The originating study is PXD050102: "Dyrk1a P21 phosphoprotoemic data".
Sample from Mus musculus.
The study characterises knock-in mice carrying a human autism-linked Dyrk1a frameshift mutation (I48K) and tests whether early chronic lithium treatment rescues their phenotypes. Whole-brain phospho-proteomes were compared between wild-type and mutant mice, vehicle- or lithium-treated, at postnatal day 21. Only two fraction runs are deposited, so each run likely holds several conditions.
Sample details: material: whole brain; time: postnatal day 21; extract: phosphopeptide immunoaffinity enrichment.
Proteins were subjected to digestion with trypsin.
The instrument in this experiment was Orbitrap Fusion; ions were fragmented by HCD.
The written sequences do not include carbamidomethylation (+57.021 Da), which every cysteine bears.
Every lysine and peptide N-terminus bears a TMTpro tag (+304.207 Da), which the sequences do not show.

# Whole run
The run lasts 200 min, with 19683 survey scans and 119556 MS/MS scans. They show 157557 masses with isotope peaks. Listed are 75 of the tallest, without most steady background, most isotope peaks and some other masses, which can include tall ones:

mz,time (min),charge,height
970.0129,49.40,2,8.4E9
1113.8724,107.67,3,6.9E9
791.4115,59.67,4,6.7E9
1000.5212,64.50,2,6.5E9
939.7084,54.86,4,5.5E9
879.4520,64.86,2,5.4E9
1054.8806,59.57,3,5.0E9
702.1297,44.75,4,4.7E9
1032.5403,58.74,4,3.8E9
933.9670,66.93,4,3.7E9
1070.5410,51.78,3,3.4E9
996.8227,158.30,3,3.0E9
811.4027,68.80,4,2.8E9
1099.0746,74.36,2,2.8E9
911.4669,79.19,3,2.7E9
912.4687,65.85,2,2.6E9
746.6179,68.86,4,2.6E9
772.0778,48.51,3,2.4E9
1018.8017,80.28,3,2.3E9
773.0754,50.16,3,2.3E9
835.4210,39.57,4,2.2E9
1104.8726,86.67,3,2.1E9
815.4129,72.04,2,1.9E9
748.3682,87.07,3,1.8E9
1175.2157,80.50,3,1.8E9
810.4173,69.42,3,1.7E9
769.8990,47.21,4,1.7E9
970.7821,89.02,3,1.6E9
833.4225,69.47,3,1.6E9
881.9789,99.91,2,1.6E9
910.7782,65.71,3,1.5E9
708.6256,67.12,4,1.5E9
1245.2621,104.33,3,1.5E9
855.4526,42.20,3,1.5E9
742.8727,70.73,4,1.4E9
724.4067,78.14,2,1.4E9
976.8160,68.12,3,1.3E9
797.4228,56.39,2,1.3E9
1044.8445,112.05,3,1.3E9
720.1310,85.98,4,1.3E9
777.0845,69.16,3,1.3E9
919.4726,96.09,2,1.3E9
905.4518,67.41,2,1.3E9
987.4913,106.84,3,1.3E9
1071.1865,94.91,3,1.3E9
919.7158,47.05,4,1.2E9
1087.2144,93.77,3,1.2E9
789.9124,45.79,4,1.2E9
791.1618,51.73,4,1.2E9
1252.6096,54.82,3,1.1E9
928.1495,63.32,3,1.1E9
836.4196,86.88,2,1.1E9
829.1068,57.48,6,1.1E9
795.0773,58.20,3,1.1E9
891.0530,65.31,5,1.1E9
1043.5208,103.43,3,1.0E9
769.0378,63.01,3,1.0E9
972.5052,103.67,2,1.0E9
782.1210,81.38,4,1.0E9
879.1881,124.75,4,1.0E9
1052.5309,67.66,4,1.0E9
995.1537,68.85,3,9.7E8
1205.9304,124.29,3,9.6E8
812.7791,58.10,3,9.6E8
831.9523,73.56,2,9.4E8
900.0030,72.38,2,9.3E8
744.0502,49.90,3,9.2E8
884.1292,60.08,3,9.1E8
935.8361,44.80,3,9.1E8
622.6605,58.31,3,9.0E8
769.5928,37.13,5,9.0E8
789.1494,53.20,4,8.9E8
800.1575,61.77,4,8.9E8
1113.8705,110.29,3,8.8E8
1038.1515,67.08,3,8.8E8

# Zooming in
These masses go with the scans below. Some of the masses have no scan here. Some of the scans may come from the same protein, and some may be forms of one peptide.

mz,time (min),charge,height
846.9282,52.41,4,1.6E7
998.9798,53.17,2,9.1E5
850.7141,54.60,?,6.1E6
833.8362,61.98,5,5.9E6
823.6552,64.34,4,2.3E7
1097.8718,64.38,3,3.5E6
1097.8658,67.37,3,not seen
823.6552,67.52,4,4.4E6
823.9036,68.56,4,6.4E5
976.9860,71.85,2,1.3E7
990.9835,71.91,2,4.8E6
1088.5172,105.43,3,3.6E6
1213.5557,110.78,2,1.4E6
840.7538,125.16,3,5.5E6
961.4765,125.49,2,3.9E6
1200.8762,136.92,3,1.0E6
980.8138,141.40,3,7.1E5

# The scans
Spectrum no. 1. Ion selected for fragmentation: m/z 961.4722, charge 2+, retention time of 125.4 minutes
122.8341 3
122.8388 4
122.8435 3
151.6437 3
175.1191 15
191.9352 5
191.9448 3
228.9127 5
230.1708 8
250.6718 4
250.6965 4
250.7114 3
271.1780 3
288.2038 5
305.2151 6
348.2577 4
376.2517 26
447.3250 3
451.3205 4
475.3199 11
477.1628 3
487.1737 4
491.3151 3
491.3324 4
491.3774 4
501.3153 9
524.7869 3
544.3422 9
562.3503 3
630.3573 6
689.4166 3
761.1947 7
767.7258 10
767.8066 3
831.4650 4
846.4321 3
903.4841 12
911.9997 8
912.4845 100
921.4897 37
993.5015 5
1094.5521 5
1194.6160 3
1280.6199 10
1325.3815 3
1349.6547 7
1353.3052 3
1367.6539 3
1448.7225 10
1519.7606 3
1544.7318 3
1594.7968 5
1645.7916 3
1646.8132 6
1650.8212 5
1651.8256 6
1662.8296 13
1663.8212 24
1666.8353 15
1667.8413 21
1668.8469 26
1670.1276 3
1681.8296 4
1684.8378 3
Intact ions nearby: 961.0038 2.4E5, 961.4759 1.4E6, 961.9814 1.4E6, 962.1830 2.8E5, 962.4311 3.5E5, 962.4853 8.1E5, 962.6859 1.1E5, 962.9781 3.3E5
What each peak is:
parent-H3PO4²⁺: 912.48
b1: 376.25
y1: 175.12
b2: 475.32
y12-H3PO4: 1448.72
y10: 1280.62
y4: 501.32
b3-H3PO4: 544.34
y11-H3PO4: 1349.65
y5: 630.36
intact tag: 305.22
y8: 993.50
y2: 288.20
y9: 1094.55
b5-H3PO4: 831.47
a1: 348.26
y7: 846.43
b8-H3PO4: 1194.62
a2: 447.33
y2-NH3: 271.18
ID: AVS[Phospho]WTFSEENVIR
Probability correct: 0.98

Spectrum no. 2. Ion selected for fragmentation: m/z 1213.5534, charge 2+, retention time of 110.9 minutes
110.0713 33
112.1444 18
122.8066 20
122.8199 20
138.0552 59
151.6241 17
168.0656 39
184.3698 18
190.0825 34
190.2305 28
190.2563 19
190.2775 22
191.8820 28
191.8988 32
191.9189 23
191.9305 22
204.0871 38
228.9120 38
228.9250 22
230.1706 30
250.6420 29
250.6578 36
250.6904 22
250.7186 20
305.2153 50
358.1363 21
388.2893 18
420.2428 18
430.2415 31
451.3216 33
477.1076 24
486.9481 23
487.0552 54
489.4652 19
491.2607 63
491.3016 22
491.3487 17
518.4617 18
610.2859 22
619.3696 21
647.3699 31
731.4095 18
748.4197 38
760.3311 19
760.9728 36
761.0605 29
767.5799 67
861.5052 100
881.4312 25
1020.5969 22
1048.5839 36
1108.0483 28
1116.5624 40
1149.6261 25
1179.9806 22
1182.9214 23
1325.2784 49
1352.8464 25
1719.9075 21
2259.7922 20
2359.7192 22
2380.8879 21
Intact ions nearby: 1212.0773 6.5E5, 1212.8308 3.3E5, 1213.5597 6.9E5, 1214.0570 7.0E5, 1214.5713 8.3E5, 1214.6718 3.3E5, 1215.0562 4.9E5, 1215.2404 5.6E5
What each peak is:
b5: 861.51
intact tag: 305.22
b4: 748.42
y2: 190.08
b3: 647.37
y4-H2O: 358.14
a3: 619.37
b1: 420.24
ID: DNLTLWTSDQQDEEAGEGN
Probability correct: 0.90

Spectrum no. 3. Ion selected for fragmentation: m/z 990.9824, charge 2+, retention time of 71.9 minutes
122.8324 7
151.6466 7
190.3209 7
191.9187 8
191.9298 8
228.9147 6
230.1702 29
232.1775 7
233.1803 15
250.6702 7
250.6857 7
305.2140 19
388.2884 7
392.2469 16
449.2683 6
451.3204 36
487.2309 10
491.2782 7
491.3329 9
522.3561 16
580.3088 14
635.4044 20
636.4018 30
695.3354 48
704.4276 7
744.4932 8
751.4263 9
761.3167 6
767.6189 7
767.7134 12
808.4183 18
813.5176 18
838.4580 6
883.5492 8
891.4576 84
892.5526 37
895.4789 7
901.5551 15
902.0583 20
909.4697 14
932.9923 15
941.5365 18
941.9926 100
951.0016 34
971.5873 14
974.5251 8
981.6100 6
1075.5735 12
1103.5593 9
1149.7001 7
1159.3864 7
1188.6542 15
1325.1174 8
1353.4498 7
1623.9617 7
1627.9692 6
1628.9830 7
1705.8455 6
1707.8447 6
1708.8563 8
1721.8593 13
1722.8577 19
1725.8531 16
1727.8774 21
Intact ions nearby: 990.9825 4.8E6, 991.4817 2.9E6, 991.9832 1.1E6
What each peak is:
parent-H3PO4²⁺: 941.99
b6-H3PO4: 891.46
b4: 695.34
y1: 451.32
y3: 636.40
intact tag: 305.21
b5: 808.42
y2: 522.36
b1: 392.25
y9-H3PO4: 1188.65
b3: 580.31
y8-H3PO4: 1075.57
y4: 751.43
y7-H2O: 974.53
y6: 895.48
y5: 838.46
b2: 449.27
ID: SGMDLT[Phospho]PGSDNAK
Probability correct: 0.85
Next best: SGMDLTPGS[Phospho]DNAK - 0.10
Same sequence; the site is what is uncertain.

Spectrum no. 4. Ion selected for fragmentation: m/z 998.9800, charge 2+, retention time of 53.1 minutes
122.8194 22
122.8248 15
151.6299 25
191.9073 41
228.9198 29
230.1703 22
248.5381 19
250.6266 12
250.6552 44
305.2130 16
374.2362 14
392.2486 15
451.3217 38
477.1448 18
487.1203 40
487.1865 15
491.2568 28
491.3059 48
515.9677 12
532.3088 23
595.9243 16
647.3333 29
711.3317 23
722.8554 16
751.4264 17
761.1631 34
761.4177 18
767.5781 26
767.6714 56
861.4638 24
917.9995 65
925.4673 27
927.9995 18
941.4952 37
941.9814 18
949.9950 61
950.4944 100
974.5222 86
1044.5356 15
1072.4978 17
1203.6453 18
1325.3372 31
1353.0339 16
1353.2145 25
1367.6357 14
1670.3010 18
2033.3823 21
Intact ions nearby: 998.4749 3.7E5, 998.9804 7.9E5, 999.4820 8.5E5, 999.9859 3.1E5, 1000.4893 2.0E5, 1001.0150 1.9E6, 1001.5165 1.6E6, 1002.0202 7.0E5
Relative to scan 3, the neutral mass is about 16.00 Da heavier. The peaks in common include scan 3's b1, y1 and y4. Moved by the same mass: scan 3's b4 to 711.33.
What each peak is:
parent-H3PO4²⁺ iso1: 950.49
y7-H3PO4: 974.52
parent-H3PO4²⁺: 950.00
y1: 451.32
b4-CH4SO: 647.33
b6: 925.47
b6-CH4SO: 861.46
b4: 711.33
b3-CH4SO: 532.31
y4: 751.43
y7: 1072.50
intact tag: 305.21
b1: 392.25
ID: SGM[Oxidation]DLTPGS[Phospho]DNAK
Probability correct: 0.90

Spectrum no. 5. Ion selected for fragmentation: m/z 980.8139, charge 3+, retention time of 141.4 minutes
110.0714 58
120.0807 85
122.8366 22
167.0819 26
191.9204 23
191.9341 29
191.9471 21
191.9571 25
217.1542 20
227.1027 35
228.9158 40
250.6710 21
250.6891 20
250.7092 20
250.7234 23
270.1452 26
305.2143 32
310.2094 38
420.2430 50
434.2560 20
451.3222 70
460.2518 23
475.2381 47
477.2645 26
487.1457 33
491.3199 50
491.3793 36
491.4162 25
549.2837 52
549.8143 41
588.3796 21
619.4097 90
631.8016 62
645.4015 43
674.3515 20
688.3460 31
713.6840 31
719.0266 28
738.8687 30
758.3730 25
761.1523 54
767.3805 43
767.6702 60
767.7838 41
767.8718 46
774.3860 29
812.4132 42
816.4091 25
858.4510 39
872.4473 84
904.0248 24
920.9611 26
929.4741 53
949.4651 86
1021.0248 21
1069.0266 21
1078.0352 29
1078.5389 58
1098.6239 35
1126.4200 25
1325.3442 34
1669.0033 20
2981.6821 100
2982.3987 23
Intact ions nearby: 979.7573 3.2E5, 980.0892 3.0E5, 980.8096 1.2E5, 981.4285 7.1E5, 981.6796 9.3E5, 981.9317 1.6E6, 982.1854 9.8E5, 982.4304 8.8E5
What each peak is:
b5: 949.47
b13²⁺: 872.45
b8²⁺: 631.80
b17-H3PO4²⁺ iso1: 1078.54
immonium H: 110.07
b14²⁺: 929.47
b1: 420.24
b5²⁺: 475.24
b11²⁺: 767.38
b4: 812.41
intact tag: 305.21
b9²⁺: 688.35
b10²⁺: 738.87
b17-H3PO4²⁺: 1078.04
b14-NH3²⁺: 920.96
b11-H2O²⁺: 758.37
y2: 217.15
ID: DTQYHPTDITGPLNLS[Phospho]DPSVSTVV
Probability correct: 0.60
Next best: DTQYHPTDITGPLNLSDPS[Phospho]VSTVV - 0.20; DTQYHPTDITGPLNLSDPSVS[Phospho]TVV - 0.05
Same sequence; the site is what is uncertain.

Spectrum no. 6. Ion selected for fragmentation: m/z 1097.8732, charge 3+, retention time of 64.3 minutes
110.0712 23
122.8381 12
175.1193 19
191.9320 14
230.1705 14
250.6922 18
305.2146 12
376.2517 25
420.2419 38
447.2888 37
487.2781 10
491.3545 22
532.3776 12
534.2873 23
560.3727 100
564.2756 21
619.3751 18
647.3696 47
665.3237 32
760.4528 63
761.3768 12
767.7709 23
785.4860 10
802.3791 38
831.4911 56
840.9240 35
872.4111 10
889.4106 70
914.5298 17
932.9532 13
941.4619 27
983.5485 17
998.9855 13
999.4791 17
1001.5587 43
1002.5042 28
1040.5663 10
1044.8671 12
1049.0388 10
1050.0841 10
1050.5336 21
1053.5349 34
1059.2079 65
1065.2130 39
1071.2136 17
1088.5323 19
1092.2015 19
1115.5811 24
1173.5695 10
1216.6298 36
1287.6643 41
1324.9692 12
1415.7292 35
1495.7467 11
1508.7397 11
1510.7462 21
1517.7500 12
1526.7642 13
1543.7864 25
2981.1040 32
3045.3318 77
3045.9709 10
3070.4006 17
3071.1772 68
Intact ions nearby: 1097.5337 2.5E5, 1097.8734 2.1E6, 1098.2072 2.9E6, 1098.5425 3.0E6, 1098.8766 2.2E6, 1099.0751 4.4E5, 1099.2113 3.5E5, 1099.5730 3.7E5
What each peak is:
y8: 889.41
b4: 760.45
b5: 831.49
b3: 647.37
b7-H3PO4: 1001.56
y12: 1287.66
parent-H3PO4³⁺: 1065.21
b1: 420.24
y7: 802.38
y11: 1216.63
y13: 1415.73
y15²⁺: 840.92
y6: 665.32
y9: 1002.50
y17²⁺: 941.46
y14: 1543.79
y10: 1115.58
immonium H: 110.07
b2: 534.29
y5: 564.28
y1: 175.12
parent-NH3³⁺: 1092.20
y20-NH3²⁺: 1088.53
a3: 619.38
y18²⁺ iso1: 999.48
b6-H2O: 914.53
y14-NH3: 1526.76
y17-NH3²⁺: 932.95
y18²⁺: 998.99
intact tag: 305.21
ID: DNIIATS[Phospho]PVDSNHQQATLLSHTSSSQR
Probability correct: 0.75
Next best: DNIIAT[Phospho]SPVDSNHQQATLLSHTSSSQR - 0.20
Same sequence; the site is what is uncertain.

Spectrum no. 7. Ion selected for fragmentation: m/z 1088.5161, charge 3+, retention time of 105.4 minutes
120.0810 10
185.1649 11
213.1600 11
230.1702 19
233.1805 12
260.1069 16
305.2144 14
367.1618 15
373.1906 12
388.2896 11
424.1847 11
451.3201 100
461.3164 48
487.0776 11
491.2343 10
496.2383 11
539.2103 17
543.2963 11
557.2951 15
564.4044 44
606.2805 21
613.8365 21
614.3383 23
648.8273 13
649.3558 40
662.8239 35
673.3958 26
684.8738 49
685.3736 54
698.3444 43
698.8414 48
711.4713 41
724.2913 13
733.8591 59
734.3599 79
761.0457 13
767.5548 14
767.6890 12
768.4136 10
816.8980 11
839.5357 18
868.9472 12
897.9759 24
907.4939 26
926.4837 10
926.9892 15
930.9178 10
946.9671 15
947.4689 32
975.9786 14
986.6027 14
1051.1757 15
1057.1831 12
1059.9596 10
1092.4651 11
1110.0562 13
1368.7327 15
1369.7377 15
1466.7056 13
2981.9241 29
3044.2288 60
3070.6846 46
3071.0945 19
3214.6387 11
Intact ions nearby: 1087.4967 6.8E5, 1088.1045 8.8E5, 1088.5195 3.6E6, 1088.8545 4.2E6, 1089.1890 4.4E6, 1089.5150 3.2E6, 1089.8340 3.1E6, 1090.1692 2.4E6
What each peak is: nothing assigned
ID: unknown

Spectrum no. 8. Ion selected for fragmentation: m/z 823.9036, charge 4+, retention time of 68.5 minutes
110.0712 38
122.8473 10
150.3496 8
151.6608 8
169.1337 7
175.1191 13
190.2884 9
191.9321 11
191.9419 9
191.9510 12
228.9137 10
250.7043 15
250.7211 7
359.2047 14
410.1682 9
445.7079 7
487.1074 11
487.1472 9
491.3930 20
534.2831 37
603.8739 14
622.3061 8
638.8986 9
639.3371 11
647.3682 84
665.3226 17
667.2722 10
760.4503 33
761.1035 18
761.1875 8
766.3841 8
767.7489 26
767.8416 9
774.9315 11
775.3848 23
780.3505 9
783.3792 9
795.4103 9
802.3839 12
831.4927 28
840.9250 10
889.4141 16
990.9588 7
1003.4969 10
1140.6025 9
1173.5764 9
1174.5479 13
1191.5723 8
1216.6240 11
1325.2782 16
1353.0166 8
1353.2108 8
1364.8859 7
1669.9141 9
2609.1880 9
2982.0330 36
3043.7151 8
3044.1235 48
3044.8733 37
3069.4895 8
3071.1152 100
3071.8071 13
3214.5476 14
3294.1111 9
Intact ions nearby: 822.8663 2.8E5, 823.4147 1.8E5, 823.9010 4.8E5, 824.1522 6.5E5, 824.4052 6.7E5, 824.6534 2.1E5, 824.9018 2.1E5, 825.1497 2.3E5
What each peak is:
b3: 647.37
immonium H: 110.07
b2: 534.28
b4: 760.45
b5: 831.49
y6: 665.32
y8: 889.41
y1: 175.12
y7: 802.38
y11: 1216.62
y15²⁺: 840.93
ID: DNIIATS[Phospho]PVDSNHQQATLLSHTSSSQR as its M+1 isotope
Probability correct: 0.65
Next best: DNIIATS[Phospho]PVDSN[Deamidated]HQQATLLSHTSSSQR - 0.15; DNIIAT[Phospho]SPVDSNHQQATLLSHTSSSQR as its M+1 isotope - 0.05

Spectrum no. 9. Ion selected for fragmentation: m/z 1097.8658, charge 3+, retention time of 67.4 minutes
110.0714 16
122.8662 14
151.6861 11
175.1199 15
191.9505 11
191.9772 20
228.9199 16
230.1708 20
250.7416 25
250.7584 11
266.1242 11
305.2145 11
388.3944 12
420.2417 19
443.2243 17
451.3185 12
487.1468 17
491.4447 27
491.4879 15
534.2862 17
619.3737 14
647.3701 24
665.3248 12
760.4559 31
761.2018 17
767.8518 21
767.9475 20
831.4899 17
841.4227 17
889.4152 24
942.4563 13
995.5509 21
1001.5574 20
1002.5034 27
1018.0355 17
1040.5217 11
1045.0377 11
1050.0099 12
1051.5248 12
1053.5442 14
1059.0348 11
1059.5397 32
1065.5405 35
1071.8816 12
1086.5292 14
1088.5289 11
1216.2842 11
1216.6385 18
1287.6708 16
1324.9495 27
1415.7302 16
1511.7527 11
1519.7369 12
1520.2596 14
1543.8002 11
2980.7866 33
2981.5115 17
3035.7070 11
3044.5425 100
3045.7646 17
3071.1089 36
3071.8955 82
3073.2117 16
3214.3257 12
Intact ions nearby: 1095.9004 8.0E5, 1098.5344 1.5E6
What each peak is:
b4: 760.46
y9: 1002.50
b3: 647.37
y8: 889.42
b7-H3PO4: 1001.56
b1: 420.24
y11: 1216.64
b5: 831.49
b2: 534.29
y13: 1415.73
immonium H: 110.07
y12: 1287.67
y1: 175.12
a3: 619.37
y6: 665.32
y14: 1543.80
y20-NH3²⁺: 1088.53
intact tag: 305.21
ID: DNIIATS[Phospho]PVDSNHQQATLLSHTSSSQR
Probability correct: 0.70
Next best: DNIIAT[Phospho]SPVDSNHQQATLLSHTSSSQR - 0.20; DNIIATSPVDS[Phospho]NHQQATLLSHTSSSQR - 0.10
Same sequence; the site is what is uncertain.

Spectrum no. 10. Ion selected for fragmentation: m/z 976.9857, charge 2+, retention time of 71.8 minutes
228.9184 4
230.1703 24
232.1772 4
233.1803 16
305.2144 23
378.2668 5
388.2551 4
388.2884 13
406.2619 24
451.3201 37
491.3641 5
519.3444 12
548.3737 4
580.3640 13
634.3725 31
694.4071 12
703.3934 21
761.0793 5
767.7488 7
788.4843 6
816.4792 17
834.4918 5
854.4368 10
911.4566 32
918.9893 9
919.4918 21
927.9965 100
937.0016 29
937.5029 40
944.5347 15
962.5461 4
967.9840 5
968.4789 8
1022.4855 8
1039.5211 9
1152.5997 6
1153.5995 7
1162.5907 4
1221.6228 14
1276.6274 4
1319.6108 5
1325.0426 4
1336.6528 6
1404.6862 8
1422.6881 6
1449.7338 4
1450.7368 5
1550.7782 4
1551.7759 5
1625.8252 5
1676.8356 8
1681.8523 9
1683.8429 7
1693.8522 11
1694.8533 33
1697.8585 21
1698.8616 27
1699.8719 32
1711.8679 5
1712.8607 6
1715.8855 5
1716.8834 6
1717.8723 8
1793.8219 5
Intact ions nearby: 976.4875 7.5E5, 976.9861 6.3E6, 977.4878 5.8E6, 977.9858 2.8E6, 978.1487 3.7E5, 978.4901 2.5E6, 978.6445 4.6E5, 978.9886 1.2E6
What each peak is:
parent-H3PO4²⁺: 928.00
y1: 451.32
y5: 911.46
b3: 634.37
b1: 406.26
intact tag: 305.21
b4-H3PO4: 703.39
b5-H3PO4: 816.48
b6-H3PO4: 944.53
y8-H3PO4: 1221.62
y2: 580.36
y3: 694.41
b2: 519.34
y4: 854.44
y6: 1039.52
b10-H3PO4: 1404.69
y6-NH3: 1022.49
parent-NH3²⁺: 968.48
y7 iso1: 1153.60
y7: 1152.60
y9-H3PO4: 1336.65
y8: 1319.61
a1: 378.27
y10-H3PO4 iso1: 1450.74
parent-H2O²⁺: 967.98
y10-H3PO4: 1449.73
ID: TLDS[Phospho]LQGCNEK
Probability correct: 0.99

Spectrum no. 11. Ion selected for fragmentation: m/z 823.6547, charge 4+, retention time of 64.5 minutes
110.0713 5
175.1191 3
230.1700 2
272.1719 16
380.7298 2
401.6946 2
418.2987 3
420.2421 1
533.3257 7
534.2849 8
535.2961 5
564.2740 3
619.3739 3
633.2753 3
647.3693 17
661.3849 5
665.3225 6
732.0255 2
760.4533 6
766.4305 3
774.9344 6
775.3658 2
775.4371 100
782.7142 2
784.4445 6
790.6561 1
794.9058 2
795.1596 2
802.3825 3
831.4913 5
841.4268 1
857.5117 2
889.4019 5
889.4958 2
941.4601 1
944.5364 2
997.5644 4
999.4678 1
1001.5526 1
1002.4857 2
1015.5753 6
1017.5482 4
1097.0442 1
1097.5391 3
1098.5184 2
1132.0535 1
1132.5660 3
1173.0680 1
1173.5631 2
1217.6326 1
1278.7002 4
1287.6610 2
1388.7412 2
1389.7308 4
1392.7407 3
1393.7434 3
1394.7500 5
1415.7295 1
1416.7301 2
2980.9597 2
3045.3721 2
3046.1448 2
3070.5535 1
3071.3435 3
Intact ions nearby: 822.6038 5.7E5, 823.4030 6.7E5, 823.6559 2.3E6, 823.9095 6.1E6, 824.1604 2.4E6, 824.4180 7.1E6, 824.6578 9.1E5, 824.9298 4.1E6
What each peak is:
b3: 647.37
b2: 534.28
b4: 760.45
y6: 665.32
b5: 831.49
immonium H: 110.07
y7: 802.38
a3: 619.37
y1: 175.12
y5: 564.27
y7²⁺: 401.69
y13 iso1: 1416.73
y12: 1287.66
b1: 420.24
y17²⁺: 941.46
y13: 1415.73
y20²⁺: 1097.04
b7-H3PO4: 1001.55
ID: DNIIATS[Phospho]PVDSNHQQATLLSHTSSSQR
Probability correct: 0.90
Next best: DNIIAT[Phospho]SPVDSNHQQATLLSHTSSSQR - 0.10
Same sequence; the site is what is uncertain.

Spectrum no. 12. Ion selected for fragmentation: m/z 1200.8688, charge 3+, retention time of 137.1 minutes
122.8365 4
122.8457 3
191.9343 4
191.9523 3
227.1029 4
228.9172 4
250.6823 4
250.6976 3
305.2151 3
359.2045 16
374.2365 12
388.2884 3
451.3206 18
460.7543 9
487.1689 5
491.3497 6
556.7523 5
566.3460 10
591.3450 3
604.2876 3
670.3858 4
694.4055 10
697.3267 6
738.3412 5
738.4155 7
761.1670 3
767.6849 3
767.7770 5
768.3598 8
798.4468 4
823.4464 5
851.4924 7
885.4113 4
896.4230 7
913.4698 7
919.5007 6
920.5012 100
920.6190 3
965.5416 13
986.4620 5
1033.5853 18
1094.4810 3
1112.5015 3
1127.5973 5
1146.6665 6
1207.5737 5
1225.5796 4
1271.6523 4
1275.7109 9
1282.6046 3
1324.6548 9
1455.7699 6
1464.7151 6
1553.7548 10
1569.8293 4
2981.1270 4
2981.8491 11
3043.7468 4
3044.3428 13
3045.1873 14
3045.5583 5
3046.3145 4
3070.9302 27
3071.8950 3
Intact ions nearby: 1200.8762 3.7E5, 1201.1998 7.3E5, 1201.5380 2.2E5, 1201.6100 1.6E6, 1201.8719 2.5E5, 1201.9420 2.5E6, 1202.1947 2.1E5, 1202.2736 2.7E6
What each peak is:
y3: 359.20
b7: 965.54
y11: 1324.65
y13-H2O²⁺: 768.36
b6: 851.49
b5: 738.42
y6: 738.34
y8: 986.46
y7: 885.41
intact tag: 305.22
b4: 591.35
ID: AGSAFLNPEGDS[Phospho]STEAENDPQLTFYTDPSR
Probability correct: 0.40
Next best: AGSAFLNPEGDSS[Phospho]TEAENDPQLTFYTDPSR - 0.30; AGSAFLNPEGDSST[Phospho]EAENDPQLTFYTDPSR - 0.20
Same sequence; the site is what is uncertain.

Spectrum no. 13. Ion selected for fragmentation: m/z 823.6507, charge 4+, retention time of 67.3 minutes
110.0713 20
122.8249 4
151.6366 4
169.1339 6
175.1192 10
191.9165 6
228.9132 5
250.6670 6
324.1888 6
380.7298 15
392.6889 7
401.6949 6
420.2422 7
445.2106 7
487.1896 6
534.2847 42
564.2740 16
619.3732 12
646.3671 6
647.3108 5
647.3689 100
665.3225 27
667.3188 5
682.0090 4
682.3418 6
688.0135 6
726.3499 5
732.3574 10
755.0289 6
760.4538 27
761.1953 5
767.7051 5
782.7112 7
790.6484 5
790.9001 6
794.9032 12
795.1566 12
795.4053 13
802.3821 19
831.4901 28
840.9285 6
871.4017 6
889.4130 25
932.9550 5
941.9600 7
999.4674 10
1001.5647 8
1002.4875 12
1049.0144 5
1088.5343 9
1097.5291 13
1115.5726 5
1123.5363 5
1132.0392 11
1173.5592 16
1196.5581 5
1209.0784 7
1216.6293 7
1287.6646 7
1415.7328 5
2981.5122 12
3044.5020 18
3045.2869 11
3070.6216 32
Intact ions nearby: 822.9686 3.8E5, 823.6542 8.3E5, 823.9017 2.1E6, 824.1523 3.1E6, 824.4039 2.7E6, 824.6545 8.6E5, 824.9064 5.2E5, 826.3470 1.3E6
Same precursor as scan 11, but 3 min later. Recurring here: that scan's b5, y1, y5, y6, y7, y7²⁺, y12 and y13.
What each peak is:
b3: 647.37
b2: 534.28
b5: 831.49
b4: 760.45
y6: 665.32
y8: 889.41
immonium H: 110.07
y7: 802.38
y5: 564.27
a3: 619.37
y1: 175.12
b7-H3PO4: 1001.56
y8²⁺: 445.21
y11: 1216.63
y7-H2O²⁺: 392.69
y12: 1287.66
b1: 420.24
y8-H2O: 871.40
y7²⁺: 401.69
y15²⁺: 840.93
y10: 1115.57
y13: 1415.73
y17-NH3²⁺: 932.96
y6-H2O: 647.31
ID: DNIIATS[Phospho]PVDSNHQQATLLSHTSSSQR
Probability correct: 0.80
Next best: DNIIAT[Phospho]SPVDSNHQQATLLSHTSSSQR - 0.10; DNIIATSPVDS[Phospho]NHQQATLLSHTSSSQR - 0.10
Same sequence; the site is what is uncertain.

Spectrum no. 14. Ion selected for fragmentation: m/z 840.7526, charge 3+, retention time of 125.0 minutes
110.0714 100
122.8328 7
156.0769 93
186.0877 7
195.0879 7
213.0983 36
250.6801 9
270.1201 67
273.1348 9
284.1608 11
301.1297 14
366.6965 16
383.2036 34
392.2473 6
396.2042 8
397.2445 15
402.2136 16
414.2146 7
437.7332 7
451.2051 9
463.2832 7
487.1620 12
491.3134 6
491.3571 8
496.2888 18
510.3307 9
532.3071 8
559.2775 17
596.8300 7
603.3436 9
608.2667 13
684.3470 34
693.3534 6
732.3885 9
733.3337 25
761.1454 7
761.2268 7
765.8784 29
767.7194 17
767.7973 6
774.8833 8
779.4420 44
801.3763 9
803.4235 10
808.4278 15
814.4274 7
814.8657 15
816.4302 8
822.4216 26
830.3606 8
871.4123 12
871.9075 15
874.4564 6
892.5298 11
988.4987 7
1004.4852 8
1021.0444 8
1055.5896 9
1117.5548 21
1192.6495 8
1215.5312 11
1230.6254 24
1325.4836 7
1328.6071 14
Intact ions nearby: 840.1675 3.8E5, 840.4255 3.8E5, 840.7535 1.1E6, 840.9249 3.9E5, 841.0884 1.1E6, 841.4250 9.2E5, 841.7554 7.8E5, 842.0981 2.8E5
What each peak is:
immonium H: 110.07
y1: 156.08
y3: 270.12
y8: 779.44
y2: 213.10
b11-H3PO4²⁺: 684.35
y4: 383.20
b12-H3PO4²⁺: 765.88
b13-H3PO4²⁺: 822.42
b11²⁺: 733.33
b10-H3PO4: 1230.63
b9-H3PO4: 1117.55
y5: 496.29
int(IPSV): 397.24
b13²⁺ iso1: 871.91
b12²⁺: 814.87
b10: 1328.61
int(HY): 301.13
b13²⁺: 871.41
int(PSV): 284.16
b9: 1215.53
y9: 892.53
b6-H3PO4: 803.42
b4-H3PO4: 603.34
int(PSVLI): 510.33
y10: 1055.59
b5-H3PO4: 732.39
int(HY-CO): 273.13
y11: 1192.65
b5: 830.36
b3-H3PO4: 532.31
int(IHY): 414.21
b8-H3PO4: 988.50
b2: 463.28
int(AN): 186.09
y2-H2O: 195.09
y11²⁺: 596.83
b7-H3PO4: 874.46
b1: 392.25
ID: SAS[Phospho]AEAANEIHYIPSVLIGGH
Probability correct: 0.95

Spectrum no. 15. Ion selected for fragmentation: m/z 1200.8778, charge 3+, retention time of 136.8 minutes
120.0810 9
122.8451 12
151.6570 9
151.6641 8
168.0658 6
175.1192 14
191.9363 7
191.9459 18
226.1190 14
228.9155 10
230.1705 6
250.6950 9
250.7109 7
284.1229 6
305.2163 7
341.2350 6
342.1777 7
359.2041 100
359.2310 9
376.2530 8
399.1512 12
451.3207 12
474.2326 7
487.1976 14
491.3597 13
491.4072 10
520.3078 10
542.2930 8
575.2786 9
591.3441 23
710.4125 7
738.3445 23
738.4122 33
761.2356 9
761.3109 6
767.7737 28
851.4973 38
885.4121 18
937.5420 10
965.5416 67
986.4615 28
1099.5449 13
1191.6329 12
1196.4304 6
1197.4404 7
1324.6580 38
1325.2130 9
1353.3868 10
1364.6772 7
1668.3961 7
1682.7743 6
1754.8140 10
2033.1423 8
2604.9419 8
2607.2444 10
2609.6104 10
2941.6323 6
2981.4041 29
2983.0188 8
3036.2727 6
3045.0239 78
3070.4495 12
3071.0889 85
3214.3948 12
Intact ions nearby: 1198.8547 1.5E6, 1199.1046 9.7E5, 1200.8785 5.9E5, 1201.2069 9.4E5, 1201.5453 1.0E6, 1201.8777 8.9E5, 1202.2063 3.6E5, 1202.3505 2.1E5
What each peak is:
y3: 359.20
b7: 965.54
y11: 1324.66
b6: 851.50
b5: 738.41
y8: 986.46
b4: 591.34
y6: 738.34
y7: 885.41
y1: 175.12
int(PQ): 226.12
y9: 1099.54
int(PEGD): 399.15
b9: 1191.63
b3: 520.31
a7: 937.54
immonium F: 120.08
y5: 575.28
b1: 376.25
y4: 474.23
y3-NH3: 342.18
intact tag: 305.22
int(PEG): 284.12
y14: 1682.77
ID: AGSAFLNPEGDS[Phospho]STEAENDPQLTFYTDPSR
Probability correct: 0.50
Next best: AGSAFLNPEGDSS[Phospho]TEAENDPQLTFYTDPSR - 0.30; AGSAFLNPEGDSST[Phospho]EAENDPQLTFYTDPSR - 0.15
Same sequence; the site is what is uncertain.

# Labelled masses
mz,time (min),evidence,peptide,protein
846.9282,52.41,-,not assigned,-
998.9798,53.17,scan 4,SGM[Oxidation]DLTPGS[Phospho]DNAK,Astn1
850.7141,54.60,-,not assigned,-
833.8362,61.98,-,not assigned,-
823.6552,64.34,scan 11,DNIIATS[Phospho]PVDSNHQQATLLSHTSSSQR (site uncertain),Astn1
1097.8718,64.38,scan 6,DNIIATS[Phospho]PVDSNHQQATLLSHTSSSQR (site uncertain),Astn1
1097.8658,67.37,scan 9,DNIIATS[Phospho]PVDSNHQQATLLSHTSSSQR (site uncertain),Astn1
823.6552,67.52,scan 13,DNIIATS[Phospho]PVDSNHQQATLLSHTSSSQR (site uncertain),Astn1
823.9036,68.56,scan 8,DNIIATS[Phospho]PVDSNHQQATLLSHTSSSQR as its M+1 isotope (modification uncertain),Astn1
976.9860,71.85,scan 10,TLDS[Phospho]LQGCNEK,Astn1
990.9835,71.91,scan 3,SGMDLT[Phospho]PGSDNAK (site uncertain),Astn1
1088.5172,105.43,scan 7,not assigned,-
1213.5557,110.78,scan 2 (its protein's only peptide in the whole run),DNLTLWTSDQQDEEAGEGN,Ywhah (rests on one peptide)
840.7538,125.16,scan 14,SAS[Phospho]AEAANEIHYIPSVLIGGH,Astn1
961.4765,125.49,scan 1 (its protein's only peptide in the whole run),AVS[Phospho]WTFSEENVIR,Tmx2 (rests on one peptide)
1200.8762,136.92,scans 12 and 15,AGSAFLNPEGDS[Phospho]STEAENDPQLTFYTDPSR (site uncertain),Astn1
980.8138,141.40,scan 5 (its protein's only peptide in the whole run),DTQYHPTDITGPLNLS[Phospho]DPSVSTVV (site uncertain),Grin1 (rests on one peptide)

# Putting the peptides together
- Scans 3, 4, 6, 8, 9, 10, 11, 12, 13, 14 and 15: 5 peptides of Astrotactin-1 (Astn1, Q61137). These scans cover residues 192-212, 271-294, 303-329 and 338-367 of its 1302 residues.